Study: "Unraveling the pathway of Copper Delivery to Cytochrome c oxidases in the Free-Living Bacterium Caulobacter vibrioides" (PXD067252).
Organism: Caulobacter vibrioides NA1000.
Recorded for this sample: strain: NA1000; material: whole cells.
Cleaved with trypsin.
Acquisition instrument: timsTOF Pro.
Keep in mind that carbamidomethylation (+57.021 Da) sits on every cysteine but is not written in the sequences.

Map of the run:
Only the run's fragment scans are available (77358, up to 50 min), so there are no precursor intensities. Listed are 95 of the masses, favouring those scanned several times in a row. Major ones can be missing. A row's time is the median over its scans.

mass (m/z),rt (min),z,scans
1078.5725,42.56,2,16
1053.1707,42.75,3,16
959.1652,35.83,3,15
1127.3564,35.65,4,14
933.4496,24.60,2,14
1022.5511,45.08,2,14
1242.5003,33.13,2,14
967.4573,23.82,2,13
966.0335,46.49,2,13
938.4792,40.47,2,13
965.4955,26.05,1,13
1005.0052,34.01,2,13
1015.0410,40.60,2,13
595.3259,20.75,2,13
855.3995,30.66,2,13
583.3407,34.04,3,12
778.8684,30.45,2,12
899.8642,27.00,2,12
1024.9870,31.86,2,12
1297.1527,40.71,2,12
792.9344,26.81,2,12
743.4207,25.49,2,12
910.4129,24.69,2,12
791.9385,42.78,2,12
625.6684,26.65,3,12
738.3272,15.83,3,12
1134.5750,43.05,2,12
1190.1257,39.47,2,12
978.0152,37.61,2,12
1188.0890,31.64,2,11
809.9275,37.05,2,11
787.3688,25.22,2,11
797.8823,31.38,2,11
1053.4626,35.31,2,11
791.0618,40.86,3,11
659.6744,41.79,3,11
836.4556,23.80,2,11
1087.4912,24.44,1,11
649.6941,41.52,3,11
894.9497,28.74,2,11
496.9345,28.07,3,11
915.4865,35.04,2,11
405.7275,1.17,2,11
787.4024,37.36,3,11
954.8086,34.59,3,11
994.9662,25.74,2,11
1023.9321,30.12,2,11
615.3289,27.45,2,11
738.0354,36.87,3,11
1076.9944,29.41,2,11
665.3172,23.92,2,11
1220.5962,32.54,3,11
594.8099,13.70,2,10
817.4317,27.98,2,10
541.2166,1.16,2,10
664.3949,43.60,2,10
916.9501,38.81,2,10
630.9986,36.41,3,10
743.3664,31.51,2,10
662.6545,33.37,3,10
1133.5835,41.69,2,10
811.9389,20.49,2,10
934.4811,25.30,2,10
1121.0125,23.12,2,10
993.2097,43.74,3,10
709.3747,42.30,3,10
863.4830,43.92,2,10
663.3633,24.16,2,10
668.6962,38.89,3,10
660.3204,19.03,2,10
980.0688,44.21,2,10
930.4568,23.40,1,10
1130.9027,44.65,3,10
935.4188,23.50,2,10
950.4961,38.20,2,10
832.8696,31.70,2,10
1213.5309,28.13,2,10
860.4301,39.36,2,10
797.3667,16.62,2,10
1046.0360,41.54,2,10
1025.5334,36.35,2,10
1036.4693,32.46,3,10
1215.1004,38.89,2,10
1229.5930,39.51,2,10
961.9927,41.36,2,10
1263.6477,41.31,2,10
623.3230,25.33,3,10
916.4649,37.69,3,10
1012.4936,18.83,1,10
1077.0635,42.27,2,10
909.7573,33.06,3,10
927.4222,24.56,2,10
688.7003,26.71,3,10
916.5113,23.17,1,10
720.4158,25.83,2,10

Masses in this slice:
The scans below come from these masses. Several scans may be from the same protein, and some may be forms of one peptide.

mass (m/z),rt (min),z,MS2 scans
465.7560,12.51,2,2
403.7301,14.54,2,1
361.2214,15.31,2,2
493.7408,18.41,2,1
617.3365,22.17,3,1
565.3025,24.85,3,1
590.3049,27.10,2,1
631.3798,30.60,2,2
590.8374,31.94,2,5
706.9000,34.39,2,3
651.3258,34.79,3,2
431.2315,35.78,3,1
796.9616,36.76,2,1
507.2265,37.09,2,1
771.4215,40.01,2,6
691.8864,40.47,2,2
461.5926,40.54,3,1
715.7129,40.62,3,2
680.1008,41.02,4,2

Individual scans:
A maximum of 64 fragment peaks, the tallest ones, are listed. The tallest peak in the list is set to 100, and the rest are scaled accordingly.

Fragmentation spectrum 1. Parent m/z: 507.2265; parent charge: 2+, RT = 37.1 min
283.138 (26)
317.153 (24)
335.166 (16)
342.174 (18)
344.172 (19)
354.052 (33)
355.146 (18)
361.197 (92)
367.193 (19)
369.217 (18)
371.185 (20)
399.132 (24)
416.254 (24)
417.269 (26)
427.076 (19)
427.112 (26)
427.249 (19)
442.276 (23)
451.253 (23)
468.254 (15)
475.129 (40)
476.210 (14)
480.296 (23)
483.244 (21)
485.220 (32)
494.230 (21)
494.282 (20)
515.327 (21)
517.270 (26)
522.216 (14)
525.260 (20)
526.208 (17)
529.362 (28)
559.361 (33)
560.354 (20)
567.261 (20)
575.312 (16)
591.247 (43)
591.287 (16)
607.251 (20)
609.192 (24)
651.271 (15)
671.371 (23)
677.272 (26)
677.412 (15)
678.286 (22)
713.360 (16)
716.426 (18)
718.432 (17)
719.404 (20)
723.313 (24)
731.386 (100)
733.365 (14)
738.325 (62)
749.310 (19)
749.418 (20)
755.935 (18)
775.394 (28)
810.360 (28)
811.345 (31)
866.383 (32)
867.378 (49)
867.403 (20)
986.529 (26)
What each peak is: 344.172: y2-NH3 | 361.197: y2 | 591.247: y4 | 738.325: y5 | 866.383: y7
Candidate peptides:
1. FGAFDDWR [99%]
Protein: Immunity protein 8 of polymorphic toxin system (CCNA_01244, A0A0H3C626)

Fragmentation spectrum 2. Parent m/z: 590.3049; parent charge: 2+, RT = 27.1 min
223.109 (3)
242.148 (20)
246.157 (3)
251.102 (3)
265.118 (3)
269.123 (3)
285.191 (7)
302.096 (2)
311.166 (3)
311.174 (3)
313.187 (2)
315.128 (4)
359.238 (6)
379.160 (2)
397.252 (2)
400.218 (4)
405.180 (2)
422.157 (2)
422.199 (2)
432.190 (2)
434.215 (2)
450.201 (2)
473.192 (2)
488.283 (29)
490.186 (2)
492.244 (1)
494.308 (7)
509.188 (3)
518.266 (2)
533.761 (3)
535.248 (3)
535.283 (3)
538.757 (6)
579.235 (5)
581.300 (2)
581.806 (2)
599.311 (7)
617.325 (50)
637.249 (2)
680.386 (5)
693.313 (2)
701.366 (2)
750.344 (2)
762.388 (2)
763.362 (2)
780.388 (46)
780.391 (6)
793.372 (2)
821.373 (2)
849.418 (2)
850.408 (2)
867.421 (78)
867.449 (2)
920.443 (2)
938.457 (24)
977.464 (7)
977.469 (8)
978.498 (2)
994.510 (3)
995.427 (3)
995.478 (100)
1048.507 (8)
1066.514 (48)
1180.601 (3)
What each peak is: 223.109: internal-SY-CO | 242.148: b3 | 246.157: y2 | 251.102: internal-SY | 285.191: a4 | 313.187: b4 | 359.238: y3 | 379.160: internal-GASY | 400.218: b5 | 422.157: internal-YEE | 434.215: y7^2+ | 488.283: y4 | 509.188: internal-SYEE | 533.761: y10^2+ | 581.300: prec-H2O^2+ | 581.806: prec-H2O^2+ 13C | 599.311: y5-H2O | 617.325: y5 | 763.362: y6-NH3 | 780.388: y6 | 793.372: a8 | 821.373: b8 | 867.421: y7 | 920.443: y8-H2O | 938.457: y8 | 977.469: y9-H2O | 995.478: y9 | 1048.507: y10-H2O | 1066.514: y10
Candidate peptides:
1. LAGASYEEIAR [99%]
Protein: Imidazolonepropionase (hutI, B8H2S2)
Probably co-isolated: GEDAQWPHLK [z=2] - 302.096: b3 | 494.308: y4 | 680.386: y5 | 994.510: y8

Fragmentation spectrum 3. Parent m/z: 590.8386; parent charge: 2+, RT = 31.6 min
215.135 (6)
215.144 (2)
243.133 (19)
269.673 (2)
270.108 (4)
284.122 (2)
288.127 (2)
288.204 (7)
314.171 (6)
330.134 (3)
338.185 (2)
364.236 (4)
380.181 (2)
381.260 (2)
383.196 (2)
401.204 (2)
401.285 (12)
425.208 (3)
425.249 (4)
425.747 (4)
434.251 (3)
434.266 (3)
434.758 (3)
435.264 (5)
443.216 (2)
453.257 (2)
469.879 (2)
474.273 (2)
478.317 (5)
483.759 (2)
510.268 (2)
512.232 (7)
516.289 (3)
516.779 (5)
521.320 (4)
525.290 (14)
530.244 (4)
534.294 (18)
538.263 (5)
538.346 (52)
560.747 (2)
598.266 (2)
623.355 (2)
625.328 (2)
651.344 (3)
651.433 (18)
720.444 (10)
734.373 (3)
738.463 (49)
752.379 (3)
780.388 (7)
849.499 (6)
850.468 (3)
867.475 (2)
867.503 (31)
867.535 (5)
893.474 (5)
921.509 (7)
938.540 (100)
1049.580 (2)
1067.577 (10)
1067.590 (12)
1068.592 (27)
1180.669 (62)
What each peak is: 243.133: b2 | 288.204: y2 | 314.171: b3 | 338.185: internal-SIH | 364.236: internal-IHI | 401.204: internal-AESI | 401.285: y3 | 425.208: b4-H2O | 425.249: y7-H2O^2+ | 425.747: y7-NH3^2+ | 434.251: y7^2+ | 443.216: b4 | 512.232: b5-H2O | 521.320: y4-NH3 | 525.290: y9-H2O^2+ | 530.244: b5 | 534.294: y9^2+ | 538.346: y4 | 625.328: b6-H2O | 651.433: y5 | 720.444: y6-H2O | 738.463: y6 | 780.388: b7 | 849.499: y7-H2O | 850.468: y7-NH3 | 867.503: y7 | 893.474: b8 | 921.509: y8-NH3 | 938.540: y8 | 1049.580: y9-H2O | 1067.590: y9 | 1180.669: prec
Candidate peptides:
1. LEAESIHILR [99%]
Protein: Sulfate adenylyltransferase subunit 2 (cysD, Q9A881)

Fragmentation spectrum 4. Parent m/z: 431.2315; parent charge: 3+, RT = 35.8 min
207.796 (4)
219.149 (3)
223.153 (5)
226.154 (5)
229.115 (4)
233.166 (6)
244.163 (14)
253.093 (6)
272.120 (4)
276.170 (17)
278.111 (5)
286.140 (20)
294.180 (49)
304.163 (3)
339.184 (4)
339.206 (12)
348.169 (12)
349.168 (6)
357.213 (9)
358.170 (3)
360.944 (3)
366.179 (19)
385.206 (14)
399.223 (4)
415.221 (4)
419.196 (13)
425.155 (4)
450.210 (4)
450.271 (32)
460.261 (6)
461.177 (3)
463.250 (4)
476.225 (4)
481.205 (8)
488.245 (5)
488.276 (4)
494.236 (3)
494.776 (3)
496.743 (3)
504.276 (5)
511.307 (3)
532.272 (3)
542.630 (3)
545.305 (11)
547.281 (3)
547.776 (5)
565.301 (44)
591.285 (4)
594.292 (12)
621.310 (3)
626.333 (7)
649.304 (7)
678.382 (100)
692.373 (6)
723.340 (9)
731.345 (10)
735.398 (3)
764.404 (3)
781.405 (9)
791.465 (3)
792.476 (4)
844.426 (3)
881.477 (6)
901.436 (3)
What each peak is: -
Candidate peptides: no reliable match

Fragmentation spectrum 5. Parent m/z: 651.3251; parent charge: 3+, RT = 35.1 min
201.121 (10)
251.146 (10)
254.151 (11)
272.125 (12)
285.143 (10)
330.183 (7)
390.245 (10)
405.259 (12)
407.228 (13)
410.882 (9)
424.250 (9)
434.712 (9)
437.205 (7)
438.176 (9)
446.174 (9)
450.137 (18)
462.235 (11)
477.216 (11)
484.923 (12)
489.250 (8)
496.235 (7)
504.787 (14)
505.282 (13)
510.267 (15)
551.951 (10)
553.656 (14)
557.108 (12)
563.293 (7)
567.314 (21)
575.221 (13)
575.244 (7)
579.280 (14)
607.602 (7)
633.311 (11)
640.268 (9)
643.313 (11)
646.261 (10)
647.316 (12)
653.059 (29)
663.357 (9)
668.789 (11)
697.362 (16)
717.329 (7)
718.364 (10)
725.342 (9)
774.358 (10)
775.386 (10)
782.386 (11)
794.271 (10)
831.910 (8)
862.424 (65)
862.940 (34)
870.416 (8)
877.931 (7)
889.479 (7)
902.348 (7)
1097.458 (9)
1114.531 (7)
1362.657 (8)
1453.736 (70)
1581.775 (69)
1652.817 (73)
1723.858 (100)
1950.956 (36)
What each peak is: 201.121: a2 | 272.125: internal-AAE | 567.314: y5 | 575.221: internal-ECER | 718.364: y12-NH3^2+ | 782.386: y13-H2O^2+ | 862.424: y15^2+ | 1581.775: y13 | 1652.817: y14 | 1723.858: y15
Candidate peptides:
1. EVAAECERPVMLYSIGK [80%]
2. other [20%]
Protein: Sulfate adenylyltransferase subunit 2 (cysD, Q9A881), if the peptide is right

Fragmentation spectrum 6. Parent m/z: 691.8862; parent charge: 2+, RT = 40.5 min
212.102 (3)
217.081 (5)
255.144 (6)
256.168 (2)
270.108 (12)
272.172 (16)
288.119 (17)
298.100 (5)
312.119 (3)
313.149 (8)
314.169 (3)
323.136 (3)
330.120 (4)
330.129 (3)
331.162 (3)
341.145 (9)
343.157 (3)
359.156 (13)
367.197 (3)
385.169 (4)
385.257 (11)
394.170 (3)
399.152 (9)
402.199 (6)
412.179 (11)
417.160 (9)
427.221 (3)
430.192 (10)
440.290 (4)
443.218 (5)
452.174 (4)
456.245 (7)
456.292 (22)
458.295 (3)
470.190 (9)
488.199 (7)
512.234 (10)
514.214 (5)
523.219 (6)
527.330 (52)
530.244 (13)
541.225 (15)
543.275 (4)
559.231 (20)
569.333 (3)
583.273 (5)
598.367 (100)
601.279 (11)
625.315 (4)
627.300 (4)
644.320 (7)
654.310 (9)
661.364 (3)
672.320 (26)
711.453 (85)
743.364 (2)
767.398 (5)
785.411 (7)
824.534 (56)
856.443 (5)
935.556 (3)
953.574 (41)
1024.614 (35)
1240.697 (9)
What each peak is: 212.102: b3-H2O | 217.081: internal-SE | 255.144: y2-NH3 | 256.168: internal-IAA | 270.108: internal-ASE-H2O | 272.172: y2 | 288.119: internal-ASE | 312.119: internal-EAE-H2O | 314.169: internal-AEL | 330.129: internal-EAE | 331.162: a4 | 341.145: b4-H2O | 359.156: b4 | 385.257: y3 | 402.199: a5 | 412.179: b5-H2O | 417.160: internal-SEAE | 430.192: b5 | 456.292: y4 | 527.330: y5 | 541.225: b6-H2O | 559.231: b6 | 598.367: y6 | 654.310: b7-H2O | 672.320: b7 | 711.453: y7 | 767.398: b8-H2O | 785.411: b8 | 824.534: y8 | 856.443: b9 | 935.556: y9-H2O | 953.574: y9 | 1024.614: y10 | 1240.697: y12
Candidate peptides:
1. AASEAELIAAALPR [99%]
Protein: Imidazolonepropionase (hutI, B8H2S2)

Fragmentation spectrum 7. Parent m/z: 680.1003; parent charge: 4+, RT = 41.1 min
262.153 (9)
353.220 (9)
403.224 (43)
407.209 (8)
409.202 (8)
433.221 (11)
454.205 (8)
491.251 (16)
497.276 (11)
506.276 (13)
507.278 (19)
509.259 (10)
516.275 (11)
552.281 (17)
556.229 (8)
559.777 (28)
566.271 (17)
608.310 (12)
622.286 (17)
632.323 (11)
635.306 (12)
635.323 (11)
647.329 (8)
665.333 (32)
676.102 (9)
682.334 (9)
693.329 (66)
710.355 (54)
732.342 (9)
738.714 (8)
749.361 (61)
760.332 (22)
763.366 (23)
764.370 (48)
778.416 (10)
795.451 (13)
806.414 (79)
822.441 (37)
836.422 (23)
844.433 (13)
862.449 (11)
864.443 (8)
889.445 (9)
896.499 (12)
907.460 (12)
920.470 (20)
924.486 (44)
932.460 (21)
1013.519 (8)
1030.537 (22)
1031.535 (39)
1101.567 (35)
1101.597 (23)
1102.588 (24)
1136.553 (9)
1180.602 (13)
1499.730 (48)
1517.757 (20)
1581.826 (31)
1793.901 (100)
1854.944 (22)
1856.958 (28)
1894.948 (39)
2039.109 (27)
What each peak is: 353.220: internal-PAAL | 403.224: b8-H2O^2+ | 407.209: y3 | 454.205: b4-NH3 | 506.276: y4 | 559.777: b11-H2O^2+ | 608.310: b12-H2O^2+ | 622.286: b6-NH3 | 632.323: y17^3+ | 635.323: y5 | 682.334: b13-NH3^2+ | 693.329: b7-NH3 | 710.355: b7 | 732.342: y6-NH3 | 749.361: y6 | 806.414: b8-NH3 | 844.433: b16^2+ | 862.449: y7 | 896.499: a9 | 907.460: b9-NH3 | 924.486: b9 | 1013.519: y9-NH3 | 1030.537: y9 | 1031.535: y19-NH3^2+ | 1101.567: y10 | 1136.553: b11 | 1499.730: b14-H2O | 1517.757: b14 | 1581.826: y14 | 1793.901: y16 | 1894.948: y17
Candidate peptides:
1. QADRPAALTPDPFHVAPALNEVMTR [99%]
Protein: Poly(3-hydroxyalkanoate) polymerase (CCNA_01444, A0A0H3C9D4)

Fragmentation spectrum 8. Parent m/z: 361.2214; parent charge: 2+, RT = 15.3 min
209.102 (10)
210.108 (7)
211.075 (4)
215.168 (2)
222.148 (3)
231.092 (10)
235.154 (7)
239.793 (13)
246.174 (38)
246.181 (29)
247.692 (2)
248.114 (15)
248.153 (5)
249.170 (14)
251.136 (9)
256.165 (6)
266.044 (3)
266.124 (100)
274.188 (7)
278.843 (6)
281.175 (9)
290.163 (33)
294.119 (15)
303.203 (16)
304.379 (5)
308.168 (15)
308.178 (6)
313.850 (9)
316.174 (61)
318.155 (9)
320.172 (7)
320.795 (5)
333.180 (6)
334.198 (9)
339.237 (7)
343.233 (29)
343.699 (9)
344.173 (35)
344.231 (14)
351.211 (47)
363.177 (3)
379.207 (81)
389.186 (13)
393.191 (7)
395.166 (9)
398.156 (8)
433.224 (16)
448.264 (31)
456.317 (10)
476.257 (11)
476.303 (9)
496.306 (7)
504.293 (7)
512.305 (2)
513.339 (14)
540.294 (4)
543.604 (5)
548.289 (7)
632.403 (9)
What each peak is: 209.102: b2 | 246.181: y2 | 248.114: b3-H2O | 266.124: b3 | 308.168: internal-HGL | 343.233: y3 | 351.211: a4 | 379.207: b4 | 448.264: a5 | 456.317: y4 | 476.257: b5 | 496.306: y5-NH3 | 513.339: y5
Candidate peptides:
1. AHGLPVK [90%]
Protein: Imidazolonepropionase (hutI, B8H2S2)

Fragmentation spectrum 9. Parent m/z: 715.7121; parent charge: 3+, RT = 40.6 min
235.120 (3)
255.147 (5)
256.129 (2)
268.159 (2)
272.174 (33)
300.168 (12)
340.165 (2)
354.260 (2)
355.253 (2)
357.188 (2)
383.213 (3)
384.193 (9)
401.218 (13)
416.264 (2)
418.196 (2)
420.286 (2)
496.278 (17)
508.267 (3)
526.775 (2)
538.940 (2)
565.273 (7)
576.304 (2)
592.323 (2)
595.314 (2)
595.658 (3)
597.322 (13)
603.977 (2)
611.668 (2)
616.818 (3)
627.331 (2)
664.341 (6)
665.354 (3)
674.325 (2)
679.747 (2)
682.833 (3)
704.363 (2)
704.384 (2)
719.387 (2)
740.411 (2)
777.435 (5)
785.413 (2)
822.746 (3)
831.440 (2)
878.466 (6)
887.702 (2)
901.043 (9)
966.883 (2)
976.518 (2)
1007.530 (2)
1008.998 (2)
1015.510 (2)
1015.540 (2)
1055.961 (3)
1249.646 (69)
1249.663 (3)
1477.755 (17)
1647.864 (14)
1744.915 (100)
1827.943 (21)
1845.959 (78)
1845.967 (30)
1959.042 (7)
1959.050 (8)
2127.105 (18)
What each peak is: 235.120: internal-PH | 256.129: internal-TPG | 272.174: a2 | 300.168: b2 | 383.213: b3-H2O | 401.218: b3 | 496.278: internal-PGLID | 508.267: y9^2+ | 565.273: y5 | 616.818: y11-NH3^2+ | 664.341: y6 | 674.325: y12-NH3^2+ | 682.833: y12^2+ | 777.435: y7 | 878.466: b8-H2O | 1015.540: y9 | 1249.646: y11 | 1477.755: y13 | 1647.864: y15 | 1744.915: y16 | 1827.943: y17-H2O | 1845.959: y17 | 1959.042: y18
Candidate peptides:
1. WITPGLIDPHTHLVFAGDR [99%]
Protein: Imidazolonepropionase (hutI, B8H2S2)

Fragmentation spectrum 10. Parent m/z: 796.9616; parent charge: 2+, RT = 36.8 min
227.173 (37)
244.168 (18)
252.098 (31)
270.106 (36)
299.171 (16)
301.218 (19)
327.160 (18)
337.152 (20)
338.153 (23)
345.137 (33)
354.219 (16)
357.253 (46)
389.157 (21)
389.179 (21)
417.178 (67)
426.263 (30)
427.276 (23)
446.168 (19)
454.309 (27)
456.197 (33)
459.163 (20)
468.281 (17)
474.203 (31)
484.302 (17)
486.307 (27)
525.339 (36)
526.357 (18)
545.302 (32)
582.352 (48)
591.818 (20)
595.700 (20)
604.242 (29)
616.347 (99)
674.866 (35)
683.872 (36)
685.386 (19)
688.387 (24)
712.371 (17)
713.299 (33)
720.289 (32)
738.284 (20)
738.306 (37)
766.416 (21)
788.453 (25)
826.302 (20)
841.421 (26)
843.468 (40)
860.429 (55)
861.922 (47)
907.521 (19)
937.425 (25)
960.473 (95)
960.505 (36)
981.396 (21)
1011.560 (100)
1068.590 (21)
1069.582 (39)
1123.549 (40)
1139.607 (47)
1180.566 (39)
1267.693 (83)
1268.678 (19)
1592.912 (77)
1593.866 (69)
What each peak is: 227.173: b2 | 299.171: internal-VQA | 454.309: b4 | 525.339: b5 | 545.302: y5 | 582.352: b6 | 616.347: y6 | 674.866: y15-H2O^2+ | 683.872: y15^2+ | 788.453: prec-NH3^2+ | 843.468: y9 | 1011.560: y11 | 1068.590: y12 | 1139.607: y13 | 1267.693: y14 | 1592.912: prec
Candidate peptides:
1. LLVQAGPAGVAAGEIAR [99%]
Protein: ArsR-family transcriptional regulator (CCNA_01573, A0A0H3C9S5)

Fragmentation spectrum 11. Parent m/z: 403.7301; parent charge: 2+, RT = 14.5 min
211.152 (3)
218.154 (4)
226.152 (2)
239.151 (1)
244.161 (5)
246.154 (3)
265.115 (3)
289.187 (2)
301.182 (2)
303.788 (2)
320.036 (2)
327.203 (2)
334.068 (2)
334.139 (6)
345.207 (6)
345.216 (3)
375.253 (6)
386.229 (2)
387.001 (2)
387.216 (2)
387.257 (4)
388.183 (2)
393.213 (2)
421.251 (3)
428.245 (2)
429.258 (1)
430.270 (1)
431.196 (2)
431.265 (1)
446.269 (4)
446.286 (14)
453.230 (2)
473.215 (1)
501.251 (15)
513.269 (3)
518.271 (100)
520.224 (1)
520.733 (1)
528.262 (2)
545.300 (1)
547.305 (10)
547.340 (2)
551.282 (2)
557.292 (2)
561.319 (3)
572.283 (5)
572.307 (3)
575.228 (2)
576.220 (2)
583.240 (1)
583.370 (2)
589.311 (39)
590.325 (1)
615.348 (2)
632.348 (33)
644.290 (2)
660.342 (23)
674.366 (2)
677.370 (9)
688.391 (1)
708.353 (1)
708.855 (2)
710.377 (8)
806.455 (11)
What each peak is: -
Candidate peptides: no peptide assigned

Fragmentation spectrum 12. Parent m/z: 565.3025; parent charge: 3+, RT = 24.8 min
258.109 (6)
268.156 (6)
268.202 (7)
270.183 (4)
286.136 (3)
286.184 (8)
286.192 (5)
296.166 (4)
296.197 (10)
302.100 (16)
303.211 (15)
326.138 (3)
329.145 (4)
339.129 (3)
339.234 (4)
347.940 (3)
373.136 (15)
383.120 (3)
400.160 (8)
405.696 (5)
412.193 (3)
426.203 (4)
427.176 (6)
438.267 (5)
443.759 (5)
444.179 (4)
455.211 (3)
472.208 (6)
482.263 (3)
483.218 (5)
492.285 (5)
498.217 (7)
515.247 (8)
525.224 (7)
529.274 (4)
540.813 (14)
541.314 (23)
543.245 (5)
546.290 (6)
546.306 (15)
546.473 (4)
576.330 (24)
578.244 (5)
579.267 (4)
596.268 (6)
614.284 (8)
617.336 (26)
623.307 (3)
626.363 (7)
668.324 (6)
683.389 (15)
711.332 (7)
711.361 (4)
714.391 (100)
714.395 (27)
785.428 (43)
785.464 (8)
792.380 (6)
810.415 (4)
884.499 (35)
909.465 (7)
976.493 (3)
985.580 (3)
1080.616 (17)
What each peak is: 258.109: internal-AGE | 270.183: internal-VVA | 286.184: y2-NH3 | 296.197: internal-PVV | 302.100: internal-GED | 303.211: y2 | 329.145: b4 | 373.136: internal-AGED | 444.179: b5 | 492.285: y10^2+ | 515.247: a6 | 525.224: b6-H2O | 529.274: y5-NH3 | 540.813: y11^2+ | 543.245: b6 | 546.306: y5 | 576.330: y12^2+ | 596.268: b7-H2O | 614.284: b7 | 617.336: y6 | 683.389: y14^2+ | 711.332: b8 | 714.391: y7 | 785.428: y8 | 792.380: b9-H2O | 884.499: y9 | 909.465: b10 | 1080.616: y11
Candidate peptides:
1. AAGEDVAPVVAPAAGDKR [99%]
Protein: Poly(3-hydroxyalkanoate) polymerase (CCNA_01444, A0A0H3C9D4)

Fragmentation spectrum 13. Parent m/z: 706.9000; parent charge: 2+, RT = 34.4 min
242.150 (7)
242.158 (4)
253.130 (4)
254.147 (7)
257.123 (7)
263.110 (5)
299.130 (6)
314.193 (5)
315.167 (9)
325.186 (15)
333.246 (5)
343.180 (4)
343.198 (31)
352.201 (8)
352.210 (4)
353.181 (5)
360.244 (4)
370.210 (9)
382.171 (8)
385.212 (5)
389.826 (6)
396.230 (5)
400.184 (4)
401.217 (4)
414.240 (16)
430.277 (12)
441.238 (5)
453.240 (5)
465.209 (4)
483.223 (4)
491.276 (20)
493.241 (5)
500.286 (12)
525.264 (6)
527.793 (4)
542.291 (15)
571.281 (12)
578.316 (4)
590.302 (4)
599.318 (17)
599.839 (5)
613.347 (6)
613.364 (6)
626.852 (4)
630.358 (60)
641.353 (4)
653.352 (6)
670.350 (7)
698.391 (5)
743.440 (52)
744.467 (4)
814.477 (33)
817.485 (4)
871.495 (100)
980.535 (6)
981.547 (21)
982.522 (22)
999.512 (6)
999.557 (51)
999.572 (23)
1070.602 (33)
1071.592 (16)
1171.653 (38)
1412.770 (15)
What each peak is: 242.150: b3 | 257.123: internal-AQG | 325.186: b4-H2O | 343.198: b4 | 370.210: internal-QGAI | 396.230: b5-H2O | 414.240: b5 | 430.277: y4 | 491.276: y10-H2O^2+ | 500.286: y10^2+ | 525.264: b6-NH3 | 542.291: b6 | 599.318: b7 | 626.852: y13-H2O^2+ | 630.358: y6 | 670.350: b8 | 698.391: prec-NH3^2+ | 743.440: y7 | 814.477: y8 | 871.495: y9 | 981.547: y10-H2O | 982.522: y10-NH3 | 999.557: y10 | 1070.602: y11 | 1171.653: y12
Candidate peptides:
1. AAVTAQGAIAEAALR [99%]
Protein: Poly(3-hydroxyalkanoate) polymerase (CCNA_01444, A0A0H3C9D4)

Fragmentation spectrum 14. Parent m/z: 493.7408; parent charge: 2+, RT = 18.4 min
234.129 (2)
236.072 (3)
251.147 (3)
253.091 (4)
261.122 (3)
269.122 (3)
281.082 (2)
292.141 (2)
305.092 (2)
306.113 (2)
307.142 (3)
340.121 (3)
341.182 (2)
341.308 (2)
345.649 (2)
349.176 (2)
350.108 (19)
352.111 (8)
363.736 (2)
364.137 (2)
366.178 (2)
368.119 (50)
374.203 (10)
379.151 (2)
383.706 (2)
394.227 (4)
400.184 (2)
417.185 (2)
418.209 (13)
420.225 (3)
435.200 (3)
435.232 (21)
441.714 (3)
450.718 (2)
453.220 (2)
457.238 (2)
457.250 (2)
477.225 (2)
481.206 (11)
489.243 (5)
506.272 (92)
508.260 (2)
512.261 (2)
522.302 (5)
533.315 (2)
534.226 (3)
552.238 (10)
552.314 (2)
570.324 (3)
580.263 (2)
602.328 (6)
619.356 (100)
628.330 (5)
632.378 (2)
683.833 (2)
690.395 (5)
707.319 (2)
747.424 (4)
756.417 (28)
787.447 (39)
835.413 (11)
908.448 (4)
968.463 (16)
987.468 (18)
What each peak is: 253.091: internal-DH | 261.122: internal-PY | 340.121: a3 | 350.108: b3-H2O | 366.178: internal-DHI | 368.119: b3 | 418.209: y3-NH3 | 435.232: y3 | 481.206: b4 | 489.243: y4-NH3 | 506.272: y4 | 534.226: b5-H2O | 552.238: b5 | 602.328: y5-NH3 | 619.356: y5 | 756.417: y6
Candidate peptides:
1. DDHIAPYR [99%]
Protein: Poly(3-hydroxyalkanoate) polymerase (CCNA_01444, A0A0H3C9D4)

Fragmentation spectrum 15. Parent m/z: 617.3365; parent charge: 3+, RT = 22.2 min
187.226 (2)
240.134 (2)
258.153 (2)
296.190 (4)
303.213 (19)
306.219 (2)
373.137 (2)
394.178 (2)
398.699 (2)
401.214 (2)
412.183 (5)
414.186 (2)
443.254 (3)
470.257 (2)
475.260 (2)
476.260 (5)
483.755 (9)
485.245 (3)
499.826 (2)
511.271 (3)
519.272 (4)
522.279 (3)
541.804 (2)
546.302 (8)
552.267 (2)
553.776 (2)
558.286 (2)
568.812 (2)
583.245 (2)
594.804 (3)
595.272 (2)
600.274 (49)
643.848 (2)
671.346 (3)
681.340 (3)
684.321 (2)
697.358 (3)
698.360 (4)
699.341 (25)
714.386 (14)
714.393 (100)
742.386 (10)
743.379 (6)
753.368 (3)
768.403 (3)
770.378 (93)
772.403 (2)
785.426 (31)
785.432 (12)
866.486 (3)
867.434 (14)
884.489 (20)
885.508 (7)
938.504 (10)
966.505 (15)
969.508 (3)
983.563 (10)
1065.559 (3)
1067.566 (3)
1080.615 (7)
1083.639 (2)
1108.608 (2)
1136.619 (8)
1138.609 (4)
Against scan 12, this peptide measures about 156.10 Da heavier. The peaks in common include scan 12's y2, y5, y7, y8, y9 and y11. Shifted by that mass: scan 12's b4 to 485.245 (b5 here), b5 to 600.274 (b6 here), b6 to 699.341 (b7 here), b7 to 770.378 (b8 here), b8 to 867.434 (b9 here).
What each peak is: 240.134: internal-APA | 303.213: y2 | 373.137: internal-AGED | 401.214: y3-NH3 | 412.183: internal-PAAGD | 475.260: y4 | 483.755: b10^2+ | 485.245: b5 | 546.302: y5 | 568.812: b12^2+ | 583.245: b6-NH3 | 600.274: b6 | 643.848: b14-H2O^2+ | 671.346: a7 | 681.340: b7-H2O | 697.358: y7-NH3 | 699.341: b7 | 714.386: y7 | 742.386: a8 | 768.403: y8-NH3 | 770.378: b8 | 785.426: y8 | 866.486: y9-H2O | 867.434: b9 | 884.489: y9 | 938.504: a10 | 966.505: b10 | 983.563: y10 | 1065.559: b11 | 1080.615: y11 | 1108.608: a12 | 1136.619: b12
Candidate peptides:
1. RAAGEDVAPVVAPAAGDKR [99%]
Protein: Poly(3-hydroxyalkanoate) polymerase (CCNA_01444, A0A0H3C9D4)

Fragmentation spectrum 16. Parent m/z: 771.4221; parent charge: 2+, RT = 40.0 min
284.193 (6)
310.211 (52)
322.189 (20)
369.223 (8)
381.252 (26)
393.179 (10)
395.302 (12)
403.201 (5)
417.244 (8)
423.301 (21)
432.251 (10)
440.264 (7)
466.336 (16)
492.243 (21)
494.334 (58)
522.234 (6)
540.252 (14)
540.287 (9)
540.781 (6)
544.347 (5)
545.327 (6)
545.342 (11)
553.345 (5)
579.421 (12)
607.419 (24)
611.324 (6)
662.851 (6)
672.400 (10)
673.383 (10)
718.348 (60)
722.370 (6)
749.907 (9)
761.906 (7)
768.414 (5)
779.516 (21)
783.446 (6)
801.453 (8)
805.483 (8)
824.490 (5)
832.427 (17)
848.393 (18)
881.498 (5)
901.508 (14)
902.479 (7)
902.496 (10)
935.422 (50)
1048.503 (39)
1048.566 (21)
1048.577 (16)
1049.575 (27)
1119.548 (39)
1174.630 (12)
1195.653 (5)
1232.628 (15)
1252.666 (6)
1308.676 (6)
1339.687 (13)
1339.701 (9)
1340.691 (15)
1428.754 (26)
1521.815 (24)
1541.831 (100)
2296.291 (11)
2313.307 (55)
What each peak is: 310.211: b3 | 322.189: y2 | 381.252: internal-PVIA | 395.302: a4 | 423.301: b4 | 494.334: b5 | 579.421: a6 | 607.419: b6 | 805.483: b8-H2O | 848.393: y7 | 935.422: y8 | 1048.503: y9 | 1119.548: y10 | 1232.628: y11 | 1428.754: y13 | 1541.831: prec
Candidate peptides:
1. LPVIAISEPNADFR [99%]
Protein: Cyclic di-GMP effector protein PopA (popA, A0A0H3C8I4)
Probably co-isolated: TVSGFFTQQLNGLK [z=2] - 492.243: b5 | 544.347: y5 | 901.508: y8 | 1048.577: y9 | 1195.653: y10 | 1252.666: y11 | 1339.701: y12

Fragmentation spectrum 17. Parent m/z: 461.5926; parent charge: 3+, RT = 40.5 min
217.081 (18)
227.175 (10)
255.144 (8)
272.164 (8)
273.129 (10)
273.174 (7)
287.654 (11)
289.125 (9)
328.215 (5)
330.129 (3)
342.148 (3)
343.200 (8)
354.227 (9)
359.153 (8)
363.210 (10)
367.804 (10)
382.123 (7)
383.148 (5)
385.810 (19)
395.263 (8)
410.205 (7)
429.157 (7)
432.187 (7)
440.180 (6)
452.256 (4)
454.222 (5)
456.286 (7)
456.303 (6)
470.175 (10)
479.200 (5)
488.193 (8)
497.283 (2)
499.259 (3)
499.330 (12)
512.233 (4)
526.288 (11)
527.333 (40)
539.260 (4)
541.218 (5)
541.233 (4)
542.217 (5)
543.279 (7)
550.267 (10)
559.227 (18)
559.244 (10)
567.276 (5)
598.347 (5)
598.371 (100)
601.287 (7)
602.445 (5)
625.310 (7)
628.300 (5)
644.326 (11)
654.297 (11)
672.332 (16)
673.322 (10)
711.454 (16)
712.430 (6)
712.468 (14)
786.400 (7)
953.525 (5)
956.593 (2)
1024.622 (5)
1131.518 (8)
The same neutral mass as scan 6, at another charge and at about the same time. Recurring here: scan 6's b4, b6, b7, y4, y5, y6, y7 and y10.
What each peak is: 255.144: y2-NH3 | 330.129: internal-EAE | 359.153: b4 | 456.286: y4 | 527.333: y5 | 541.218: b6-H2O | 559.244: b6 | 598.371: y6 | 644.326: a7 | 654.297: b7-H2O | 672.332: b7 | 711.454: y7 | 1024.622: y10
Candidate peptides:
1. AASEAELIAAALPR [90%]
Protein: Imidazolonepropionase (hutI, B8H2S2)

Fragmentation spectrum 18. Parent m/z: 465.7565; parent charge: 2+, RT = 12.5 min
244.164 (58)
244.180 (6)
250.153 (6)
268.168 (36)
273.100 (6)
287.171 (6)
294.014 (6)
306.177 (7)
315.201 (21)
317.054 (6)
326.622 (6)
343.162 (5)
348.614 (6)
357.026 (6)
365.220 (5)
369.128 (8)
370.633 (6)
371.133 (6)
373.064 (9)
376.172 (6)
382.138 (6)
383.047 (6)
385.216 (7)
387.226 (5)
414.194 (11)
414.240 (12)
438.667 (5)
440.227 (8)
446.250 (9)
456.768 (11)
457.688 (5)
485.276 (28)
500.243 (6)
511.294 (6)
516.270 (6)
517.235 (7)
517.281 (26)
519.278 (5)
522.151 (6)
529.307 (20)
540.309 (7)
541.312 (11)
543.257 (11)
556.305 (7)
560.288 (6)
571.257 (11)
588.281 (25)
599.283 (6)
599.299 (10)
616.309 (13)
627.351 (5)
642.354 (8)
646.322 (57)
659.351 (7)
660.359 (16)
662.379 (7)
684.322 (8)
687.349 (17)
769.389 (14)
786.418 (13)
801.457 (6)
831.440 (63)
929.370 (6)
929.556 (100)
What each peak is: 244.164: y2 | 315.201: y3 | 599.283: b6-NH3 | 616.309: b6 | 659.351: a7 | 687.349: b7
Candidate peptides:
1. (+42.01)-MATAKAAPK [75%]
2. other [25%]
Protein: Poly(3-hydroxyalkanoate) polymerase (CCNA_01444, A0A0H3C9D4), if the peptide is right

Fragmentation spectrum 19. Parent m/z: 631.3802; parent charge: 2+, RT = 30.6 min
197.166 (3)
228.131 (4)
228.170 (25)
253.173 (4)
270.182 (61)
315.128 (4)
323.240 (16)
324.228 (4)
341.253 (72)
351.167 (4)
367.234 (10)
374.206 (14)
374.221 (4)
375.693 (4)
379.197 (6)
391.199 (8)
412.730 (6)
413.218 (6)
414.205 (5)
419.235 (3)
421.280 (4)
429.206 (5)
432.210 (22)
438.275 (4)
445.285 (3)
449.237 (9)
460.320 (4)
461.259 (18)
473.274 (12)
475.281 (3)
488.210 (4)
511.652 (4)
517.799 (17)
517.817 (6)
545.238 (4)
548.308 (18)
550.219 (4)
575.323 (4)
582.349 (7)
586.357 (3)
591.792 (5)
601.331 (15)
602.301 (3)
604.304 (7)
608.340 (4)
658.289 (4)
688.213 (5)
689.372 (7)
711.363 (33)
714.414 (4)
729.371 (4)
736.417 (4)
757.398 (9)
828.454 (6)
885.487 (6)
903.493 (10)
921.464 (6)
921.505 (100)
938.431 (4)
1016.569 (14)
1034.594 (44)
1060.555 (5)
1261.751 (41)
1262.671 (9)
What each peak is: 228.170: b2 | 323.240: b3-H2O | 324.228: b3-NH3 | 341.253: b3 | 374.206: internal-PIY | 391.199: internal-YVQ | 412.730: y7^2+ | 421.280: b4-NH3 | 432.210: y4-NH3 | 449.237: y4 | 461.259: y8^2+ | 473.274: internal-PIYV | 517.799: y9^2+ | 548.308: y5 | 601.331: internal-PIYVQ | 711.363: y6 | 903.493: y8-H2O | 921.505: y8 | 1016.569: y9-H2O | 1034.594: y9 | 1261.751: prec
Candidate peptides:
1. VKIPIYVQSSK [99%]
Protein: Poly(3-hydroxyalkanoate) polymerase (CCNA_01444, A0A0H3C9D4)

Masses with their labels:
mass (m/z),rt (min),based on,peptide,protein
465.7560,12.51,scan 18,(+42.01)-MATAKAAPK (uncertain),"Poly(3-hydroxyalkanoate) polymerase (A0A0H3C9D4), if the peptide is right"
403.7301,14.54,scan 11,unknown,-
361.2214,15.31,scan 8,AHGLPVK,hutI
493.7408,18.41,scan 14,DDHIAPYR,Poly(3-hydroxyalkanoate) polymerase (A0A0H3C9D4)
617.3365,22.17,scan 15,RAAGEDVAPVVAPAAGDKR,Poly(3-hydroxyalkanoate) polymerase (A0A0H3C9D4)
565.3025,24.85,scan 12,AAGEDVAPVVAPAAGDKR,Poly(3-hydroxyalkanoate) polymerase (A0A0H3C9D4)
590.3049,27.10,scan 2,LAGASYEEIAR,hutI
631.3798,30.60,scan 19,VKIPIYVQSSK,Poly(3-hydroxyalkanoate) polymerase (A0A0H3C9D4)
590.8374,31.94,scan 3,LEAESIHILR,cysD
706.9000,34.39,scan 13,AAVTAQGAIAEAALR,Poly(3-hydroxyalkanoate) polymerase (A0A0H3C9D4)
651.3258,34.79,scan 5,EVAAECERPVMLYSIGK (uncertain),"cysD, if the peptide is right"
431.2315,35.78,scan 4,unknown,-
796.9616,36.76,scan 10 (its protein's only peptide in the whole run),LLVQAGPAGVAAGEIAR,ArsR-family transcriptional regulator (A0A0H3C9S5) (rests on one peptide)
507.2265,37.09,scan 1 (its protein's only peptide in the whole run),FGAFDDWR,Immunity protein 8 of polymorphic toxin system (A0A0H3C626) (rests on one peptide)
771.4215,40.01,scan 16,LPVIAISEPNADFR,popA
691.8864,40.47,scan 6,AASEAELIAAALPR,hutI
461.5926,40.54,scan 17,AASEAELIAAALPR,hutI
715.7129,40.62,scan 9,WITPGLIDPHTHLVFAGDR,hutI
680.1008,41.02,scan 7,QADRPAALTPDPFHVAPALNEVMTR,Poly(3-hydroxyalkanoate) polymerase (A0A0H3C9D4)

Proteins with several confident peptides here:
- Scans 2, 6, 8, 9 and 17: 4 peptides of Imidazolonepropionase (hutI, B8H2S2). These scans cover residues 61-79, 87-97, 111-124 and 232-238 of its 401 residues.
- Scans 7, 12, 13, 14, 15 and 19: 6 peptides of Poly(3-hydroxyalkanoate) polymerase (CCNA_01444, A0A0H3C9D4). These scans cover residues 97-136, 165-183 and 550-568 of its 672 residues. Scan 18 may belong here too.